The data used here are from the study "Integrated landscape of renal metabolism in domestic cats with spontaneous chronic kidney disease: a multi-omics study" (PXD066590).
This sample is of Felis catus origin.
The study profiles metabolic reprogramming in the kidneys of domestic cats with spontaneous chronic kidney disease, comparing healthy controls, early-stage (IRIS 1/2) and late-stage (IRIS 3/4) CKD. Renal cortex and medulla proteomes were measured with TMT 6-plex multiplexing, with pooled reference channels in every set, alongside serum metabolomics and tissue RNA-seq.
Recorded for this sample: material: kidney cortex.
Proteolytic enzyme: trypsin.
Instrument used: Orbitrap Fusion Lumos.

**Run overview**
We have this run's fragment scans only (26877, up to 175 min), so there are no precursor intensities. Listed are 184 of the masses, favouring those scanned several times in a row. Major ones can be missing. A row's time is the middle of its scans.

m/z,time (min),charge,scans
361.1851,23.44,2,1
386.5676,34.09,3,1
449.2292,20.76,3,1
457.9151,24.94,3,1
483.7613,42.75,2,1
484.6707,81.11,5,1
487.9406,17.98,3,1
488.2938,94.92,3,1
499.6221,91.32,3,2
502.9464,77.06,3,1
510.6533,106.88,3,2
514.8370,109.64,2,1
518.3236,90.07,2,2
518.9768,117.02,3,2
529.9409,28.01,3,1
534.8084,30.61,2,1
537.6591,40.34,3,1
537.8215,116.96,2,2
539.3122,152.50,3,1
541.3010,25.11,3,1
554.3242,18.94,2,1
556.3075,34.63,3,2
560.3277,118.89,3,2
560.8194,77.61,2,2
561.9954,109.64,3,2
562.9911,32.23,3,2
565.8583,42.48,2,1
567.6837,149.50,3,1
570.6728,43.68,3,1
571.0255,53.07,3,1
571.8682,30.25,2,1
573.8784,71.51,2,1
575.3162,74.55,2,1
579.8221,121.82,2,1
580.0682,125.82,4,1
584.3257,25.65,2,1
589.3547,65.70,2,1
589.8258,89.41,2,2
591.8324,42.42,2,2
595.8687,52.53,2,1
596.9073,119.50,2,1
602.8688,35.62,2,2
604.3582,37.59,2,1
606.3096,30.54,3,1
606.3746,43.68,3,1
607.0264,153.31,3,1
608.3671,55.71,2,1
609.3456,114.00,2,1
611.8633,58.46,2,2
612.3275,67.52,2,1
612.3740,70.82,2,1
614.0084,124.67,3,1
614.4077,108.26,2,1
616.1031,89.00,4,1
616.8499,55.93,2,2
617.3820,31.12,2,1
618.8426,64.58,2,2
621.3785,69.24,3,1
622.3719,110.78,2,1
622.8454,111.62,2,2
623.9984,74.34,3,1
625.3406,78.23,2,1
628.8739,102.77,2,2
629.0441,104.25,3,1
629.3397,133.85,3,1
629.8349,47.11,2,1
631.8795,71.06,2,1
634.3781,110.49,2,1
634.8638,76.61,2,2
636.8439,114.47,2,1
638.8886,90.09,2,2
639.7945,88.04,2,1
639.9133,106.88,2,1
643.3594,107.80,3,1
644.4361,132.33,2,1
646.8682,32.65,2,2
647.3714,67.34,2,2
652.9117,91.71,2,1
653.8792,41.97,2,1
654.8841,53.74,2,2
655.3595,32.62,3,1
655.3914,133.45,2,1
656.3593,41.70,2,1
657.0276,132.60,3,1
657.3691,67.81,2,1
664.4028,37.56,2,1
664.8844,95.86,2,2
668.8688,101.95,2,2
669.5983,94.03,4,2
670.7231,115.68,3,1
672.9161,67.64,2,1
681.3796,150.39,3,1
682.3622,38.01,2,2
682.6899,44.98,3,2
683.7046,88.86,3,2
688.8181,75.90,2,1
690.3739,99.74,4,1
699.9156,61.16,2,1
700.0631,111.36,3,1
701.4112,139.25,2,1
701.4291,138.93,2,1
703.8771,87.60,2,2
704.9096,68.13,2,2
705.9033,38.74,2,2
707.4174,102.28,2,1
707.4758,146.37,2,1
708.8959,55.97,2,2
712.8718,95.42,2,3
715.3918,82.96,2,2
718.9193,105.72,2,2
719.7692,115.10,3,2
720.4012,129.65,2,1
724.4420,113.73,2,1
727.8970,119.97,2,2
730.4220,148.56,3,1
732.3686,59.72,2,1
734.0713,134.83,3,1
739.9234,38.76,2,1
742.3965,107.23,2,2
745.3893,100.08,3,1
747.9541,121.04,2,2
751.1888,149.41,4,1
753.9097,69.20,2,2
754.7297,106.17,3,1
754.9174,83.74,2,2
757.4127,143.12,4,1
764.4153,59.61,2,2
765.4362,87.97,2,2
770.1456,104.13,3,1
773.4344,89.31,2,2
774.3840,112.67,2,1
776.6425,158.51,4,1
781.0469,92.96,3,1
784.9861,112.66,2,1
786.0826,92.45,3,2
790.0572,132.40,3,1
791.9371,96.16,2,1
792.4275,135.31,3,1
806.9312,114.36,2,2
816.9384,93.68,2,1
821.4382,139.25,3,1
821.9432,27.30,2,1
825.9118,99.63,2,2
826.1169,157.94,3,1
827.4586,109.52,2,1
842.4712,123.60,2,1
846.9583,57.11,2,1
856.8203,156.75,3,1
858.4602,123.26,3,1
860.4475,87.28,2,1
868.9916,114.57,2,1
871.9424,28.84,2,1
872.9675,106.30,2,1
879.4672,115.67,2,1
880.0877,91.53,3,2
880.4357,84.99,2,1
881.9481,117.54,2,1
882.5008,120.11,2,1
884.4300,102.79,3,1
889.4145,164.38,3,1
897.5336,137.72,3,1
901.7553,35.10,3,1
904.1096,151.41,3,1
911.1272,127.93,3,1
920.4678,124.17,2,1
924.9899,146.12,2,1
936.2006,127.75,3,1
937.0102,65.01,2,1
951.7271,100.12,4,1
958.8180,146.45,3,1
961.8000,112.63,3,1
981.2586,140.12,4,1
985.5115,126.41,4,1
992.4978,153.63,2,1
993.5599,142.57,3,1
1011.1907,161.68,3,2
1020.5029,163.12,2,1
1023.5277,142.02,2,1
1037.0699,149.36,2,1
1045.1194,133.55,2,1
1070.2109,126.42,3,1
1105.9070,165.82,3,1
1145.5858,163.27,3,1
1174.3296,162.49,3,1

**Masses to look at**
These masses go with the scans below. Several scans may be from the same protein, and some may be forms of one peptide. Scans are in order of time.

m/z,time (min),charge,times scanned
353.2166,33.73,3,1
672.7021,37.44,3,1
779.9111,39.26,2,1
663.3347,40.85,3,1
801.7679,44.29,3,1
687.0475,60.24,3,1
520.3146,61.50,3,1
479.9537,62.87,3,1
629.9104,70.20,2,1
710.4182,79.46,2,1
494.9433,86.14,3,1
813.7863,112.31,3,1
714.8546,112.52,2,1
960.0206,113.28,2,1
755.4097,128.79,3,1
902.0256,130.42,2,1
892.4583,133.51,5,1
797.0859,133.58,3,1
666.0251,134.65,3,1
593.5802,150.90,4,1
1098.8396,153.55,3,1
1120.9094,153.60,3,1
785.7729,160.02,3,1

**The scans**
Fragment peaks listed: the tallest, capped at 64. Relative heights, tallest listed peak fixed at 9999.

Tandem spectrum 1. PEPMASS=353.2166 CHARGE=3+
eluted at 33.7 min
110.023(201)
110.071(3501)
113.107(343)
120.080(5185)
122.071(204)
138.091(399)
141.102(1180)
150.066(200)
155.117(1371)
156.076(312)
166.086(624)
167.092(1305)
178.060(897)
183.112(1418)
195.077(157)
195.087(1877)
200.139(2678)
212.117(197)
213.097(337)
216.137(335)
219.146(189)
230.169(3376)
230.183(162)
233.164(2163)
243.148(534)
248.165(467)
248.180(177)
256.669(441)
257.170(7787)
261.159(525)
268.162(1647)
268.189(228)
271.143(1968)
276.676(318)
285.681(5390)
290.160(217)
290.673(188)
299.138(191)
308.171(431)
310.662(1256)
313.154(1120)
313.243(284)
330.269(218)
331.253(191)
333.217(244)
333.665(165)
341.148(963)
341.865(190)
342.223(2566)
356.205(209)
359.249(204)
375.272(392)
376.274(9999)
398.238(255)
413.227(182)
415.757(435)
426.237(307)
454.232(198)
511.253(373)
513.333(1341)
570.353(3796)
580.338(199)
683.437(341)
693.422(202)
Best hit: [TMT6plex]-WPGRLSL
Estimated confidence: low, 60%
Protein: UBA domain-containing protein (UBAC1, A0ABI8AEG7), if the peptide is right
Ion assignments:
230.17: tag ion

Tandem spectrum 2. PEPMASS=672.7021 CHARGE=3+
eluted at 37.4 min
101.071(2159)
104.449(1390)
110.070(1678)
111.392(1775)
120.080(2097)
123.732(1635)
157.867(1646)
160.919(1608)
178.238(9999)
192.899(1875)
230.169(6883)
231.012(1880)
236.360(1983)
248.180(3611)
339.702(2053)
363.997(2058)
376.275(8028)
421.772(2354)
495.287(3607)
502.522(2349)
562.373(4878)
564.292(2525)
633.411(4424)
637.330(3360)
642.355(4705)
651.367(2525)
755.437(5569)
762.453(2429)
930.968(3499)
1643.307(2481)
Best hit: [TMT6plex]-QHFLQQNEEASVK[TMT6plex]
Estimated confidence: high, 99%
Protein: GB1/RHD3-type G domain-containing protein (GBP6, A0ABI7YYN4)
Ion assignments:
101.07: immonium Q
110.07: immonium H
120.08: immonium F
230.17: tag ion
376.28: y1
495.29: b2
562.37: y3
633.41: y4
642.36: b3
755.44: b4
762.45: y5

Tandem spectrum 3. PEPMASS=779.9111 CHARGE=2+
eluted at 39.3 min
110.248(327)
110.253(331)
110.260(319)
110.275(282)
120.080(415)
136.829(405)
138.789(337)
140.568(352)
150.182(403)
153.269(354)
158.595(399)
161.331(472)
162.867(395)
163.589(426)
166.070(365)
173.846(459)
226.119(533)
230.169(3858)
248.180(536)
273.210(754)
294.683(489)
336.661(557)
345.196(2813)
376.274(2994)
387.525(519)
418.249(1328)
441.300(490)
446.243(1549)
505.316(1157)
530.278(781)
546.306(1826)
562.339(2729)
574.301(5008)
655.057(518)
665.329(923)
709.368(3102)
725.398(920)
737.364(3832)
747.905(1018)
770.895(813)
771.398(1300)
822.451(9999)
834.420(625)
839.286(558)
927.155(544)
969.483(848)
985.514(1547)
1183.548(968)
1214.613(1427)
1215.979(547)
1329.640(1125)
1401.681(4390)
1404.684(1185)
Best hit: [TMT6plex]-DTQYPYGEK[TMT6plex]
Estimated confidence: high, 99%
Protein: Endoplasmic reticulum resident protein 29 (ERP29, A0ABI8AEB0)
Ion assignments:
230.17: tag ion
345.20: b1
376.27: y1
418.25: a2
446.24: b2
505.32: y2
546.31: a3
562.34: y3
574.30: b3
709.37: a4
725.40: y4
737.36: b4
771.40: precursor-NH3++
822.45: y5
834.42: b5
985.51: y6
1183.55: b8
1214.61: y8

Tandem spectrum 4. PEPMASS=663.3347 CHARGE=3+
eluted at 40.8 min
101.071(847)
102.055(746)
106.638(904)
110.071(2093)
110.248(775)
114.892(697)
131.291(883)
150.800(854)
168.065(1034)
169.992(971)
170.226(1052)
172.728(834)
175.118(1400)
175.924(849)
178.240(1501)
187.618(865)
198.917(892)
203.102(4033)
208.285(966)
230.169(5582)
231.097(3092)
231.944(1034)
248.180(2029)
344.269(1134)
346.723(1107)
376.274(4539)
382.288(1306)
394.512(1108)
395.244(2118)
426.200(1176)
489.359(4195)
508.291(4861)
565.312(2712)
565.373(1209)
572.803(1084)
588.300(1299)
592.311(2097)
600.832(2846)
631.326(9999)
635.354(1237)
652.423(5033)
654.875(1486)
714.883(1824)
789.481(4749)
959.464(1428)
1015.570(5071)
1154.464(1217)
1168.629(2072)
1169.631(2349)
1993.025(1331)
Best hit: not identified

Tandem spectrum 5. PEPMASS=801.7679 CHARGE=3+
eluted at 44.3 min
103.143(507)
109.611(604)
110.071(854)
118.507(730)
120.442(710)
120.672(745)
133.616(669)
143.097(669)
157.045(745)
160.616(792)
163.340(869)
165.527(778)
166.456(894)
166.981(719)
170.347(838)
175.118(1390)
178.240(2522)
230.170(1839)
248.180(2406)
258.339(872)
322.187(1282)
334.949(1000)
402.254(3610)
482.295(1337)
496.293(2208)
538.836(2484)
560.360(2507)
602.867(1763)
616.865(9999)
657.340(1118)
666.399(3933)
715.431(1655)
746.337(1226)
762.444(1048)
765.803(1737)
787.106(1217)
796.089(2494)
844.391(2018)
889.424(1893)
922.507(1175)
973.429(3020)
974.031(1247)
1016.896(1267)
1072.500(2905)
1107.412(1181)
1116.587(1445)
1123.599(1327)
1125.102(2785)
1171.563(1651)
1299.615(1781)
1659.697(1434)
Best hit: [TMT6plex]-TK[TMT6plex]DSTIQVVENGESPQGR
Estimated confidence: high, 99%
Protein: Uromodulin (UMOD, A0ABI7Z939)
Ion assignments:
175.12: y1
230.17: tag ion
402.25: b3++
496.29: b5++
616.87: b7++
666.40: b8++
796.09: precursor-NH3+++
844.39: y8
973.43: y9
974.03: b14++
1072.50: y10
1171.56: y11
1299.62: y12

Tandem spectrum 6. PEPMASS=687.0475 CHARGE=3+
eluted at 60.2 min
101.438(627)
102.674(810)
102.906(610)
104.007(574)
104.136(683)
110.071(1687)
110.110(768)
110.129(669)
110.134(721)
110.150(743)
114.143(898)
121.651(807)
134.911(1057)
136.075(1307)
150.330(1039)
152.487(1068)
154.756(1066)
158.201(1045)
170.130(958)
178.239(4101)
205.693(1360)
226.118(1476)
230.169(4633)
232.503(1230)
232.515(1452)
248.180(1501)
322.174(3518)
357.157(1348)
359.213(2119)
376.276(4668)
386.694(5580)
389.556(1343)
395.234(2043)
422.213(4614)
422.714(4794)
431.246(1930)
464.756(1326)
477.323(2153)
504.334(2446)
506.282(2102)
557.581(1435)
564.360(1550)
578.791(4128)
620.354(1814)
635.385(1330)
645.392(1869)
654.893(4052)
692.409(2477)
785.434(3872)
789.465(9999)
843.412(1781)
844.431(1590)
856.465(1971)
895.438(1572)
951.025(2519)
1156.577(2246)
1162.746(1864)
Best hit: [TMT6plex]-SNPSAVAGNEIPGASTK[TMT6plex] selected as M+1
Estimated confidence: high, 99%
Protein: Tight junction protein 2 (TJP2, A0ABI7ZKL8)
Ion assignments:
226.12: int(PGA)
230.17: tag ion
376.28: y1
395.23: y6++
431.25: b2
477.32: y2
564.36: y3
635.39: y4
692.41: y5
785.43: b6
789.47: y6
856.47: b7
1156.58: b10

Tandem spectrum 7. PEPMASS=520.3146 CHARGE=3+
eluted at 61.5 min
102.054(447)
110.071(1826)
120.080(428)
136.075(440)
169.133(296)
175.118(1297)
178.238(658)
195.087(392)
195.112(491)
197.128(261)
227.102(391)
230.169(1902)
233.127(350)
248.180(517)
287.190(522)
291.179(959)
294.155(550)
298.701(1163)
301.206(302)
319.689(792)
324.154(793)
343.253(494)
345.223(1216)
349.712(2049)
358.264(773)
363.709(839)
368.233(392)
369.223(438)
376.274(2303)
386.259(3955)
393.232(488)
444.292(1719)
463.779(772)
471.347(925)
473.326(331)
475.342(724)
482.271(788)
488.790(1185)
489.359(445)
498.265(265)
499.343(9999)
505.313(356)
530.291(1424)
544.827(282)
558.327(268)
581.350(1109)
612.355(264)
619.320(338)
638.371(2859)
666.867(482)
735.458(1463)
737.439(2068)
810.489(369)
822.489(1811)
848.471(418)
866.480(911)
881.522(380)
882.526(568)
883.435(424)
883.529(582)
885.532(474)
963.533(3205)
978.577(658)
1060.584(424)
Best hit: [TMT6plex]-GVIPPEVGHVAVR
Estimated confidence: high, 99%
Protein: mannosyl-glycoprotein endo-beta-N-acetylglucosaminidase (ENGASE, A0ABI7YS09)
Ion assignments:
102.05: immonium E
110.07: immonium H
175.12: y1
195.09: int(GH)
195.11: int(PP)
227.10: int(PE)
230.17: tag ion
287.19: b1
291.18: y5++
294.16: int(VGH)
319.69: y6++
324.15: int(PPE)
345.22: y3
358.26: a2
369.22: y7++
386.26: b2
444.29: y4
471.35: a3
482.27: y9++
499.34: b3
558.33: b9++
581.35: y5
619.32: int(PEVGHV)
638.37: y6
737.44: y7
822.49: b6
848.47: y8-H2O
866.48: y8
963.53: y9
978.58: b8
1060.58: y10

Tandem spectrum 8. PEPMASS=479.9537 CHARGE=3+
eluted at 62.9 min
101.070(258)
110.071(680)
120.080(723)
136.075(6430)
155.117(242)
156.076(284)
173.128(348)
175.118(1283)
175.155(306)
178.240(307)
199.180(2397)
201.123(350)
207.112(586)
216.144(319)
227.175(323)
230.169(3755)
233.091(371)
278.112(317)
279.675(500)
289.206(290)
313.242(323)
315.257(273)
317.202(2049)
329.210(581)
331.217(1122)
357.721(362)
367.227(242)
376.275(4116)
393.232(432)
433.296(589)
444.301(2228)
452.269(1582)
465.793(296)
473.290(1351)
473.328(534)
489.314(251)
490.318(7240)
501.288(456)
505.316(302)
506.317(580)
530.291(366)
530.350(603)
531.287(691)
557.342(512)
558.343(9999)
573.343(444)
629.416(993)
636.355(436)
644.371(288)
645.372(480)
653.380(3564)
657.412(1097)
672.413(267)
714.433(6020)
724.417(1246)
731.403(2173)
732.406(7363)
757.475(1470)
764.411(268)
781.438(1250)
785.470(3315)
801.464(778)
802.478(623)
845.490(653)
Best hit: [TMT6plex]-TLNVGAYNK[TMT6plex]
Estimated confidence: high, 99%
Protein: Palmitoyl-protein thioesterase 1 (PPT1, A0ABI8AJ61)
Ion assignments:
136.08: immonium Y
230.17: tag ion
278.11: int(YN)
331.22: b1
376.28: y1
444.30: b2
473.29: y2-NH3
490.32: y2
530.35: a3
558.34: b3
629.42: a4
636.36: y3-NH3
653.38: y3
657.41: b4
714.43: b5
724.42: y4
757.48: a6
764.41: y5-NH3
781.44: y5
785.47: b6

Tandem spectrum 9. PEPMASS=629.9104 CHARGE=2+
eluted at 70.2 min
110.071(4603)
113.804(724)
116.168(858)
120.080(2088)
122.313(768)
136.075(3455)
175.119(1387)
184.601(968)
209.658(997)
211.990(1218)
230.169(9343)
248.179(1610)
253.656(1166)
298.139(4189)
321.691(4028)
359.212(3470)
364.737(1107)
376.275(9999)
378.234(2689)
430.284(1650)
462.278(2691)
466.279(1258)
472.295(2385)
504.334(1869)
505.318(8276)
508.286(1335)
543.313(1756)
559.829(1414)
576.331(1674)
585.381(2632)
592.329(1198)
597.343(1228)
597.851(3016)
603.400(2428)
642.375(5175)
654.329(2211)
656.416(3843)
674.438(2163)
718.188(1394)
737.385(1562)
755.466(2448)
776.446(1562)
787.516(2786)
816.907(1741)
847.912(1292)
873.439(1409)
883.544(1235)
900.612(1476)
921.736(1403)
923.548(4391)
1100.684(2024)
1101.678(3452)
Best hit: [TMT6plex]-EIIAVQK[TMT6plex]
Estimated confidence: fairly high, 90%
Also possible: [TMT6plex]-ELLAVQK[TMT6plex] [very low, 5%]
Protein: Adaptor protein, phosphotyrosine interacting with PH domain and leucine zipper 2 (APPL2, A0ABI7ZSX2)
Ion assignments under the best match:
230.17: tag ion
359.21: b1
376.28: y1
472.30: b2
504.33: y2
585.38: b3
603.40: y3
656.42: b4
674.44: y4
787.52: y5
883.54: b6
900.61: y6

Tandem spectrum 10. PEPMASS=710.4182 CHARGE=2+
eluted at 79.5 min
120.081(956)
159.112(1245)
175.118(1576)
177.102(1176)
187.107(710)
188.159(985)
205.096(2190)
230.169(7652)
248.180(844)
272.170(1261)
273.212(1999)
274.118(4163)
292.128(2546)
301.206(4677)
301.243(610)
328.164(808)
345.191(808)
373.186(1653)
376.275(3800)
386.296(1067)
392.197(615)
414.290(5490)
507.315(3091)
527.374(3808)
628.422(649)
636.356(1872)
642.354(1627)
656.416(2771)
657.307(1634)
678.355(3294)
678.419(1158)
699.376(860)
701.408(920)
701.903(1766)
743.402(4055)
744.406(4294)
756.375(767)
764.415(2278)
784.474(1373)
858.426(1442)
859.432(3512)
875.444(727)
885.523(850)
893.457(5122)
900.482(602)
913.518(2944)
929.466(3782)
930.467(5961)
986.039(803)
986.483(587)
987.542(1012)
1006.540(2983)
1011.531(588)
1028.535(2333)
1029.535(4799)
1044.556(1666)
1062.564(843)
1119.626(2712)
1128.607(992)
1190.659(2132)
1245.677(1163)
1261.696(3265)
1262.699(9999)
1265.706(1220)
Best hit: [TMT6plex]-ALIEQEMK[TMT6plex]
Estimated confidence: high, 99%
Protein: Acyl-protein thioesterase 1 (PCBP3, A0ABI7Y4P1)
Ion assignments:
230.17: tag ion
273.21: a1
301.21: b1
376.28: y1
386.30: a2
414.29: b2
507.32: y2
527.37: b3
628.42: a4
636.36: y3
656.42: b4
701.41: precursor-H2O++
701.90: precursor-NH3++
764.42: y4
784.47: b5
875.44: y5-H2O
885.52: a6
893.46: y5
913.52: b6
1006.54: y6
1044.56: b7
1119.63: y7

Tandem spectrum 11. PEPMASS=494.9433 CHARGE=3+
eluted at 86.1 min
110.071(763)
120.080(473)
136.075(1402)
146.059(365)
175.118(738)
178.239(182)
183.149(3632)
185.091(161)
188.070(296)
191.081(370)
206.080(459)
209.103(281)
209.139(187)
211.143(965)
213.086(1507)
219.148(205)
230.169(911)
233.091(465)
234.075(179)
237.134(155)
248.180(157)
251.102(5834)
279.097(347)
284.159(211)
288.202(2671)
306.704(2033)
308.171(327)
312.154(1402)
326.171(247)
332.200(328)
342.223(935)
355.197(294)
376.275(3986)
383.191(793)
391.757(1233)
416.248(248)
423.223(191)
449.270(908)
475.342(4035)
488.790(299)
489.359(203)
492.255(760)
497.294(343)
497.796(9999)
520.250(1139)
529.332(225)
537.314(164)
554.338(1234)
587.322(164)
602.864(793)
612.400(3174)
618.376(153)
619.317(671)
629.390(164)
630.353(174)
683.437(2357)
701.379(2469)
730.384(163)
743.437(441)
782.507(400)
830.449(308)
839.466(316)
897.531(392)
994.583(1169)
Best hit: DYPLPDVAHVK[TMT6plex]
Estimated confidence: high, 99%
Protein: Cytochrome c oxidase subunit 4 (COX4I1, A0ABI7WGZ5)
Ion assignments:
110.07: immonium H
136.08: immonium Y
183.15: int(PL-CO)
185.09: int(PD-CO)
209.10: int(AH)
209.14: int(HV-CO)
211.14: int(PL)
213.09: int(PD)
230.17: tag ion
237.13: int(HV)
251.10: a2
279.10: b2
306.70: y3++
308.17: int(VAH)
312.15: int(PDV)
326.17: int(LPD)
342.22: y4++
376.28: y1
383.19: int(PDVA)
391.76: y5++
423.22: int(PLPD)
449.27: y6++
475.34: y2
488.79: y7-H2O++
497.80: y7++
520.25: int(PDVAH)
554.34: y8++
602.86: y9++
612.40: y3
619.32: int(PDVAHV)
683.44: y4
782.51: y5
897.53: y6
994.58: y7

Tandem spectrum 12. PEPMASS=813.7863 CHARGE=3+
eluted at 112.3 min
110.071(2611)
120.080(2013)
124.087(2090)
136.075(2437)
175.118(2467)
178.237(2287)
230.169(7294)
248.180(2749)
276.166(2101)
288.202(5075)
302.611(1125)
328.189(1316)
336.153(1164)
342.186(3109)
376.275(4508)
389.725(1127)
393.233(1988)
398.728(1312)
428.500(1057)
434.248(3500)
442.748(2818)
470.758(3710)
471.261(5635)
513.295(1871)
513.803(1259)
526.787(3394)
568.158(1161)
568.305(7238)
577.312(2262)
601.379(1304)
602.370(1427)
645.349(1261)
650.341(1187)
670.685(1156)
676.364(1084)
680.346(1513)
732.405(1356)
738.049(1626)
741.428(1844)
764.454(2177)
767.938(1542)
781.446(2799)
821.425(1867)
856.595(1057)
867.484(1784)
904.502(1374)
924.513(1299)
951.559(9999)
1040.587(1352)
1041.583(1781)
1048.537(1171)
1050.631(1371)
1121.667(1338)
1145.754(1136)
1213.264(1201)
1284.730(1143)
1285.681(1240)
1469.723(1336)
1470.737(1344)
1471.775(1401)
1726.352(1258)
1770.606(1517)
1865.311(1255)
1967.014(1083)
Best hit: [TMT6plex]-TQHSLAGQTYAVPLIQPDLR selected as M+2
Estimated confidence: high, 99%
Protein: WASH complex subunit 1 (WASHC1, A0ABI7Z118)
Ion assignments:
110.07: immonium H
136.08: immonium Y
175.12: y1
230.17: tag ion
288.20: y2
336.15: int(TYA)
342.19: b4++
389.73: b5-H2O++
398.73: b5++
434.25: b6++
526.79: b8++
568.31: b9-H2O++
577.31: b9++
741.43: y6
867.48: b6
924.51: b7
951.56: y8
1050.63: y9
1121.67: y10
1284.73: y11

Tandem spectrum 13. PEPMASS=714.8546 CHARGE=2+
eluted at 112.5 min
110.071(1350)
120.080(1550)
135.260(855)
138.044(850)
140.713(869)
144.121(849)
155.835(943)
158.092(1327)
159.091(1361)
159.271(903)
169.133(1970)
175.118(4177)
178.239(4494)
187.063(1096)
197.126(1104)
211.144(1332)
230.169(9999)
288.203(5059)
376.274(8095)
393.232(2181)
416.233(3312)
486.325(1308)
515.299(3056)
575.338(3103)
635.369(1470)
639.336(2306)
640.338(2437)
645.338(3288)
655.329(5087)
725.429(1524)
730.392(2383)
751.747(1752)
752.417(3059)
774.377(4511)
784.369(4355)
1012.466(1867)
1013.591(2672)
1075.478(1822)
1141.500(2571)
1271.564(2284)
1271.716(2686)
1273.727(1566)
Best hit: [TMT6plex]-YFDEPMELR
Estimated confidence: high, 99%
Protein: ADP-ribosylation factor GTPase-activating protein 3 (ARFGAP3, A0ABI7Y6S8)
Ion assignments:
120.08: immonium F
158.09: y1-NH3
175.12: y1
230.17: tag ion
288.20: y2
393.23: b1
645.34: y5
655.33: b3
774.38: y6
784.37: b4
1012.47: b6
1141.50: b7

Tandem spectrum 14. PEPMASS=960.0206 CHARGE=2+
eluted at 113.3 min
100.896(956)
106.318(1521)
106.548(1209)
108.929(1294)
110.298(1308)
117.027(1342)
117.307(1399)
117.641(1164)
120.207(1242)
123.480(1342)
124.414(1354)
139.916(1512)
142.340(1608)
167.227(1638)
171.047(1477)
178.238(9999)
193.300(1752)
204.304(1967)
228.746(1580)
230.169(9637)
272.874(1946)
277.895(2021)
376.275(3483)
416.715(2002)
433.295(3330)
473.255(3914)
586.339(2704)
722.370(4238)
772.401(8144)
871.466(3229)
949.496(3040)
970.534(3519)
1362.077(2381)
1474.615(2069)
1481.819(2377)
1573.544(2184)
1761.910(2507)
Best hit: unknown

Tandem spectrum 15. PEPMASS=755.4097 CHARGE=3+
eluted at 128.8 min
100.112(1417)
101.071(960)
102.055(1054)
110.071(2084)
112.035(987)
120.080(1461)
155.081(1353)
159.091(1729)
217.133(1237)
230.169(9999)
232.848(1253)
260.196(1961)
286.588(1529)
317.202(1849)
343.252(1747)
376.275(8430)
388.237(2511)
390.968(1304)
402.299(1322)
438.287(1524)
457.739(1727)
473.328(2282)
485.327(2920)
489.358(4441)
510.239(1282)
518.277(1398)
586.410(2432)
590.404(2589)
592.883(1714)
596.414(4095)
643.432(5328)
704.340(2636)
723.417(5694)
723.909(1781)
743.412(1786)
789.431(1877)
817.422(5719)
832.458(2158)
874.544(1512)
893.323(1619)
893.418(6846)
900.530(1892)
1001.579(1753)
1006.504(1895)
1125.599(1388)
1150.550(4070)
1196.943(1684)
Best hit: [TMT6plex]-GSSGEGLPFAEEGNLTIK[TMT6plex]
Estimated confidence: fairly high, 90%
Protein: CASK interacting protein 2 (CASKIN2, A0ABI8AM49)
Ion assignments:
102.06: immonium E
120.08: immonium F
230.17: tag ion
376.28: y1
489.36: y2
518.28: b4
590.40: y3
704.34: b6
789.43: a7
817.42: b7
874.54: y6

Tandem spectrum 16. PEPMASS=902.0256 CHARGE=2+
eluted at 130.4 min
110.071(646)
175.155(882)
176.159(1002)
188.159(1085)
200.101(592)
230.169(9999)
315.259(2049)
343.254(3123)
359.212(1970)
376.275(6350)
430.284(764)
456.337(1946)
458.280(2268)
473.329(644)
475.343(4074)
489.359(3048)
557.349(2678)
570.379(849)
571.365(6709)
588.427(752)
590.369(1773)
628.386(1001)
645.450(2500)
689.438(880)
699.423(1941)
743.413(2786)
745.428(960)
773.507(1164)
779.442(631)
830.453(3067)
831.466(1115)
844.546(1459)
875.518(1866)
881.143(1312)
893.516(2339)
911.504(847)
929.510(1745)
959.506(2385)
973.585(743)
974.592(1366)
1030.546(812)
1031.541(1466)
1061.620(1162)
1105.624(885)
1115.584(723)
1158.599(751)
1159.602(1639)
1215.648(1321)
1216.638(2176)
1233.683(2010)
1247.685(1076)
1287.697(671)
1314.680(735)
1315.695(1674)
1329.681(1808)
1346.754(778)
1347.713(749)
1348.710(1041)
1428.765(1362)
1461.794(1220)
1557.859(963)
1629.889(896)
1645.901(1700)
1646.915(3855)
Best hit: [TMT6plex]-LLDQMEAQGVIK[TMT6plex]
Estimated confidence: high, 99%
Protein: Phosphoenolpyruvate carboxykinase, cytosolic [GTP] (PCK1, A0ABI7WKA3)
Ion assignments:
230.17: tag ion
315.26: a1
343.25: b1
376.28: y1
456.34: b2
489.36: y2
571.37: b3
588.43: y3
645.45: y4
699.42: b4
773.51: y5
844.55: y6
893.52: precursor-NH3++
959.51: b6
973.59: y7
1030.55: b7
1158.60: b8
1314.68: b10
1347.71: y10
1348.71: y10 13C

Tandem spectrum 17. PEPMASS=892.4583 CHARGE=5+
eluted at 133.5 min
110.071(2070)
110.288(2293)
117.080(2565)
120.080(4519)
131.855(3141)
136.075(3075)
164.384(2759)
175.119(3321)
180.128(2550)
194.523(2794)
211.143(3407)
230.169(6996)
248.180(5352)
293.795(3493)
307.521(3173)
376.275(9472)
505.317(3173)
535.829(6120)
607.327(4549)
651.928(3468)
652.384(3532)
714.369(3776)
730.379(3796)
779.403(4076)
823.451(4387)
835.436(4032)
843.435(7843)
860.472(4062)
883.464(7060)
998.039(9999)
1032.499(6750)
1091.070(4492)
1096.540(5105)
Best hit: [TMT6plex]-VYN[Deamidated]LDFNPPHVHGIDDITGEPLVQQEDDK[TMT6plex]PEAVAAR
Estimated confidence: fairly high, 85%
Protein: Adenylate kinase 4, mitochondrial (AK4, A0ABI7YM48)
Ion assignments:
110.07: immonium H
120.08: immonium F
136.08: immonium Y
175.12: y1
211.14: int(PL)
230.17: tag ion
535.83: y8++
607.33: b3
714.37: b10++
779.40: y12++
835.44: b5
843.44: y13++
998.04: y16++
1032.50: b16++
1091.07: y18++
1096.54: b7

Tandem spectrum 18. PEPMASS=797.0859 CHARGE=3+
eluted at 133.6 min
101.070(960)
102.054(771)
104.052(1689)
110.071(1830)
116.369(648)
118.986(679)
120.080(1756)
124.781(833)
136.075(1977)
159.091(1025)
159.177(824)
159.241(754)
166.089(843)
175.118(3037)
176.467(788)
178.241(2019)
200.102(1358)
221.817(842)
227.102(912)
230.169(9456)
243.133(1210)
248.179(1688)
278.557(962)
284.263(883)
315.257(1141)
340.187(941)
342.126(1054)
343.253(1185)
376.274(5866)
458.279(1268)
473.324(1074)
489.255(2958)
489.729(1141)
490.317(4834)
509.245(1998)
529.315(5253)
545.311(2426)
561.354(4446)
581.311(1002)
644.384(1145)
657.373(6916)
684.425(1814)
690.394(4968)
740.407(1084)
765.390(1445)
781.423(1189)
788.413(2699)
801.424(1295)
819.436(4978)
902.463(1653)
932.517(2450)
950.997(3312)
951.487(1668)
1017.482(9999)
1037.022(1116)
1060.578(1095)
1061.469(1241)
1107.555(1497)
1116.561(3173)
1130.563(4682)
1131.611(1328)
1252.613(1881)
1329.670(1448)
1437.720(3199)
Best hit: [TMT6plex]-DLAQMNDLQAQLEEANK[TMT6plex]
Estimated confidence: high, 99%
Protein: Myosin XVIIIA (MYO18A, A0ABI8AKE7)
Ion assignments:
101.07: immonium Q
102.05: immonium E
104.05: immonium M
200.10: int(AQ)
230.17: tag ion
243.13: int(LE)
376.27: y1
458.28: b2
490.32: y2
529.32: b3
561.35: y3
657.37: b4
690.39: y4
788.41: b5
801.42: y12++
819.44: y5
902.46: b6
932.52: y6
1017.48: b7
1060.58: y7
1130.56: b8
1131.61: y8
1329.67: b10

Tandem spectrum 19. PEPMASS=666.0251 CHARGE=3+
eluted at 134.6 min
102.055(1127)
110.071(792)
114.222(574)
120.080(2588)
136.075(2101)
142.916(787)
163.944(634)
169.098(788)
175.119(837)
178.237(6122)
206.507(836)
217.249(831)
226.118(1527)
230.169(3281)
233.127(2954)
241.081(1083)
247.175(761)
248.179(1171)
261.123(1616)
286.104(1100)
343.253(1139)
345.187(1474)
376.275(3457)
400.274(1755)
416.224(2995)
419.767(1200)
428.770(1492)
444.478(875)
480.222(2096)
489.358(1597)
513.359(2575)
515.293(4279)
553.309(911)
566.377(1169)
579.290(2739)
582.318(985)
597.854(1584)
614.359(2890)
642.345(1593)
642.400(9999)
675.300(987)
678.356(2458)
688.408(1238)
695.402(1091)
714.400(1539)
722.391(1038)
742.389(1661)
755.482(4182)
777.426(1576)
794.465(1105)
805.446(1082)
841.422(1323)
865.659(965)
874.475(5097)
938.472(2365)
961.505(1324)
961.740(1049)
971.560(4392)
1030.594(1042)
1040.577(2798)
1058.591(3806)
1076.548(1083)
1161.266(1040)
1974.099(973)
Best hit: [TMT6plex]-IGIELTDSPYVVASM[Oxidation]R
Estimated confidence: high, 99%
Protein: Phosphoenolpyruvate carboxykinase, cytosolic [GTP] (PCK1, A0ABI7WKA3)
Ion assignments:
102.06: immonium E
136.08: immonium Y
175.12: y1
230.17: tag ion
343.25: b1
345.19: y3-CH4SO
400.27: b2
416.22: y4-CH4SO
480.22: y4
513.36: b3
515.29: y5-CH4SO
579.29: y5
614.36: y6-CH4SO
642.40: b4
678.36: y6
755.48: b5
777.43: y7-CH4SO
841.42: y7
874.48: y8-CH4SO
938.47: y8
961.51: y9-CH4SO
971.56: b7
1030.59: a8
1040.58: b8-H2O
1058.59: b8
1076.55: y10-CH4SO

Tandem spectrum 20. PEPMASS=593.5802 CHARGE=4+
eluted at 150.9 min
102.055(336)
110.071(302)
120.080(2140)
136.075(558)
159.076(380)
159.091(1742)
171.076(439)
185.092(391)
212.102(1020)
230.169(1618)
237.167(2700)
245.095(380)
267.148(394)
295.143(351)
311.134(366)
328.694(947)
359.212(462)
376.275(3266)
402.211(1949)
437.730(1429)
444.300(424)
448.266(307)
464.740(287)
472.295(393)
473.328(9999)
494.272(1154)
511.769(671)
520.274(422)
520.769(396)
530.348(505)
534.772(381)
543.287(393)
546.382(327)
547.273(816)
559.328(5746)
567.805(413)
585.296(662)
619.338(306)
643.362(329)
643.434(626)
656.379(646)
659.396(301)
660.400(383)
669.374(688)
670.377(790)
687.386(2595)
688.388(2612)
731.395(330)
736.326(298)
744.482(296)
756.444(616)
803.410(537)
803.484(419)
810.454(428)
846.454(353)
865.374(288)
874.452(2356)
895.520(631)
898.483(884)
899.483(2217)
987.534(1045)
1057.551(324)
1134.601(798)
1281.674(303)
Best hit: [TMT6plex]-TLDPM[Oxidation]AIFFTSGTTGLPK[TMT6plex]
Estimated confidence: high, 99%
Protein: medium-chain acyl-CoA ligase (ACSM1, A0ABI7Z394)
Ion assignments:
120.08: immonium F
159.08: int(GT)
230.17: tag ion
237.17: y2++
245.10: int(PM[Oxidation])
267.15: int(FF-CO)
295.14: int(FF)
376.28: y1
444.30: b2
473.33: y2
559.33: b3
643.43: y4
656.38: b4
744.48: y5
803.41: b5
810.45: b6-CH4SO
846.45: a6
874.45: b6
898.48: y15-NH3++
987.53: b7
1134.60: b8
1281.67: b9

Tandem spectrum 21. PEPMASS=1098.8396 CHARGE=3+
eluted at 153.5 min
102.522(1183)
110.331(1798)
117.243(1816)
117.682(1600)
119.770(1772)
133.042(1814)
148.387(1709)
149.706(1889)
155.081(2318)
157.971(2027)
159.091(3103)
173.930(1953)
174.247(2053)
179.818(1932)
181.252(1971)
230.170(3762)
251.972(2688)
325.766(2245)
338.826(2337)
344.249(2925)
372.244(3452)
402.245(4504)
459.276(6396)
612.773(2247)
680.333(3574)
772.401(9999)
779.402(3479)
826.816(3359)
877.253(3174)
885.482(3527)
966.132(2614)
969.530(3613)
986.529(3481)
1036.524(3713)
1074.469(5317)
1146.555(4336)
Best hit: [TMT6plex]-AASPSELTC[Carbamidomethyl]PPGWEWEDDAWVYDINR selected as M+1
Estimated confidence: fairly high, 90%
Protein: C2 domain-containing protein (MYOF, A0ABI7XJ63)
Ion assignments:
133.04: immonium C(cam)
155.08: int(PG)
159.09: immonium W
230.17: tag ion
344.25: a2
372.24: b2
402.25: y3
459.28: b3
680.33: y5
772.40: b6
779.40: y6
885.48: b7
986.53: b8
1036.52: y8
1074.47: y17++
1146.56: b9

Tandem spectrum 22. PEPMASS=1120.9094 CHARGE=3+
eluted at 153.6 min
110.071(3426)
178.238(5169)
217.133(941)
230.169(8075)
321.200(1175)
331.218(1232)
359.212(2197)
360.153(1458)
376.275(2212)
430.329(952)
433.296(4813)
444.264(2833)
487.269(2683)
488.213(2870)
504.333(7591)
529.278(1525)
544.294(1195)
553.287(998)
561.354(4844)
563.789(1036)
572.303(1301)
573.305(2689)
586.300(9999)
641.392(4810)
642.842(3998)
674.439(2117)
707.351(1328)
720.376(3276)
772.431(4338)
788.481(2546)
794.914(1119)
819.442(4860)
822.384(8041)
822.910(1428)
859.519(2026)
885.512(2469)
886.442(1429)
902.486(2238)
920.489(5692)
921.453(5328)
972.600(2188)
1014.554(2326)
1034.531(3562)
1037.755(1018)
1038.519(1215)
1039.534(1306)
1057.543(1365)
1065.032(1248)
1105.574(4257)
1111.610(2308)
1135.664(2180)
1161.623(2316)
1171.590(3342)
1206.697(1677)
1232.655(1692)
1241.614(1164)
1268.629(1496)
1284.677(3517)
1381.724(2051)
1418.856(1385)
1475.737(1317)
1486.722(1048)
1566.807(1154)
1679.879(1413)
Best hit: [TMT6plex]-VDEFVTHNLPFDQINEAFELMHAGK[TMT6plex] selected as M+1
Estimated confidence: high, 99%
Protein: S-(hydroxymethyl)glutathione dehydrogenase (ADH5, A0ABI7ZZ88)
Ion assignments:
110.07: immonium H
230.17: tag ion
321.20: y4++
360.15: int(PFD)
376.28: y1
433.30: y2
444.26: b2
488.21: int(PFDQ)
504.33: y3
529.28: b7++
572.30: y8-H2O++
573.31: b3
586.30: b8++
641.39: y4
642.84: b9++
720.38: b4
772.43: y5
794.91: y12++
819.44: b5
885.51: y6
886.44: b13++
902.49: b6-H2O
920.49: b6
1014.55: y7
1038.52: y16++
1039.53: b7-H2O
1057.54: b7
1161.62: y8
1171.59: b8
1232.66: y9
1284.68: b9
1381.72: b10
1475.74: y11

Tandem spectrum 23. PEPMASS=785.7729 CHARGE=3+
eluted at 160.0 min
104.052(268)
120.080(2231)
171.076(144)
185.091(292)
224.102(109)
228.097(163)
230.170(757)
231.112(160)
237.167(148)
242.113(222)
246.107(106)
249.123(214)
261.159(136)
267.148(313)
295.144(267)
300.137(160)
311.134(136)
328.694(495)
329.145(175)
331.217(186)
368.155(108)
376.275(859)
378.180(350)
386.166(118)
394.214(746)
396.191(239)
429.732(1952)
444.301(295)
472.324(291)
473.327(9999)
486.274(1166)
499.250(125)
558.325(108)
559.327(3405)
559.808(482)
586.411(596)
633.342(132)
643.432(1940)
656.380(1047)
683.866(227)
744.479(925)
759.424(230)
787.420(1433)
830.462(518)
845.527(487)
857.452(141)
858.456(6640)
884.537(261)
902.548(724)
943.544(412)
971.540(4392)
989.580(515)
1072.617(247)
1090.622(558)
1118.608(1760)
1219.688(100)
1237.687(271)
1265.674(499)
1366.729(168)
Relative to scan 20, the neutral mass is about 15.99 Da lighter. Recurring here: that scan's b2, b3, b4, y1, y2, y2++, y4 and y5. Shifted by that mass: scan 20's b5 to 787.42, b6 to 858.46, b7 to 971.54, b8 to 1118.61, b9 to 1265.67.
Best hit: [TMT6plex]-TLDPMAIFFTSGTTGLPK[TMT6plex]
Estimated confidence: high, 99%
Protein: medium-chain acyl-CoA ligase (ACSM1, A0ABI7Z394)
Ion assignments:
104.05: immonium M
120.08: immonium F
228.10: int(TSG-H2O)
230.17: tag ion
231.11: int(FT-H2O)
237.17: y2++
246.11: int(TSG)
249.12: int(FT)
261.16: int(IF)
267.15: int(FF-CO)
295.14: int(FF)
300.14: int(PMA)
331.22: b1
376.28: y1
378.18: int(FFT-H2O)
396.19: int(FFT)
444.30: b2
473.33: y2
559.33: b3
586.41: y3
643.43: y4
656.38: b4
744.48: y5
759.42: a5
787.42: b5
830.46: a6
845.53: y6
858.46: b6
884.54: y7-H2O
902.55: y7
943.54: a7
971.54: b7
989.58: y8
1072.62: y9-H2O
1090.62: y9
1118.61: b8
1219.69: y10-H2O
1237.69: y10
1265.67: b9
1366.73: b10

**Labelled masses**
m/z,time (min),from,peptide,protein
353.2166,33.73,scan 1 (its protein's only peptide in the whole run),[TMT6plex]-WPGRLSL (uncertain),"UBAC1, if the peptide is right (rests on one peptide)"
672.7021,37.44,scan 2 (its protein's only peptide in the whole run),[TMT6plex]-QHFLQQNEEASVK[TMT6plex],GBP6 (rests on one peptide)
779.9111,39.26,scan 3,[TMT6plex]-DTQYPYGEK[TMT6plex],ERP29
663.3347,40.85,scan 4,unassigned,-
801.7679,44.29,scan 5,[TMT6plex]-TK[TMT6plex]DSTIQVVENGESPQGR,UMOD
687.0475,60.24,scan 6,[TMT6plex]-SNPSAVAGNEIPGASTK[TMT6plex] selected as M+1,TJP2
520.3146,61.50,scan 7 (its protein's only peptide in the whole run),[TMT6plex]-GVIPPEVGHVAVR,ENGASE (rests on one peptide)
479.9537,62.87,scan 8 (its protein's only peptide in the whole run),[TMT6plex]-TLNVGAYNK[TMT6plex],PPT1 (rests on one peptide)
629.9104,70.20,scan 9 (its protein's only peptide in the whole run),[TMT6plex]-EIIAVQK[TMT6plex],APPL2 (rests on one peptide)
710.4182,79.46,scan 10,[TMT6plex]-ALIEQEMK[TMT6plex],PCBP3
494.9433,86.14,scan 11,DYPLPDVAHVK[TMT6plex],COX4I1
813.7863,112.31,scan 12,[TMT6plex]-TQHSLAGQTYAVPLIQPDLR selected as M+2,WASHC1
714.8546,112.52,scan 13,[TMT6plex]-YFDEPMELR,ARFGAP3
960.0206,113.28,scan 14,unassigned,-
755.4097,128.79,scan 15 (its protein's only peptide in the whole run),[TMT6plex]-GSSGEGLPFAEEGNLTIK[TMT6plex],CASKIN2 (rests on one peptide)
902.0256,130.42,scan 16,[TMT6plex]-LLDQMEAQGVIK[TMT6plex],PCK1
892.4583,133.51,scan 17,[TMT6plex]-VYN[Deamidated]LDFNPPHVHGIDDITGEPLVQQEDDK[TMT6plex]PEAVAAR,AK4
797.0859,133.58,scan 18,[TMT6plex]-DLAQMNDLQAQLEEANK[TMT6plex],MYO18A
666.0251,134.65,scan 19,[TMT6plex]-IGIELTDSPYVVASM[Oxidation]R,PCK1
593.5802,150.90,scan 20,[TMT6plex]-TLDPM[Oxidation]AIFFTSGTTGLPK[TMT6plex],ACSM1
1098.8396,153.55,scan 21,[TMT6plex]-AASPSELTC[Carbamidomethyl]PPGWEWEDDAWVYDINR selected as M+1,MYOF
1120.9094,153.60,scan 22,[TMT6plex]-VDEFVTHNLPFDQINEAFELMHAGK[TMT6plex] selected as M+1,ADH5
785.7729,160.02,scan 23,[TMT6plex]-TLDPMAIFFTSGTTGLPK[TMT6plex],ACSM1

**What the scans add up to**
- Scans 16 and 19: 2 peptides of Phosphoenolpyruvate carboxykinase, cytosolic [GTP] (PCK1, A0ABI7WKA3). These scans cover residues 56-67 and 156-171 of its 622 residues.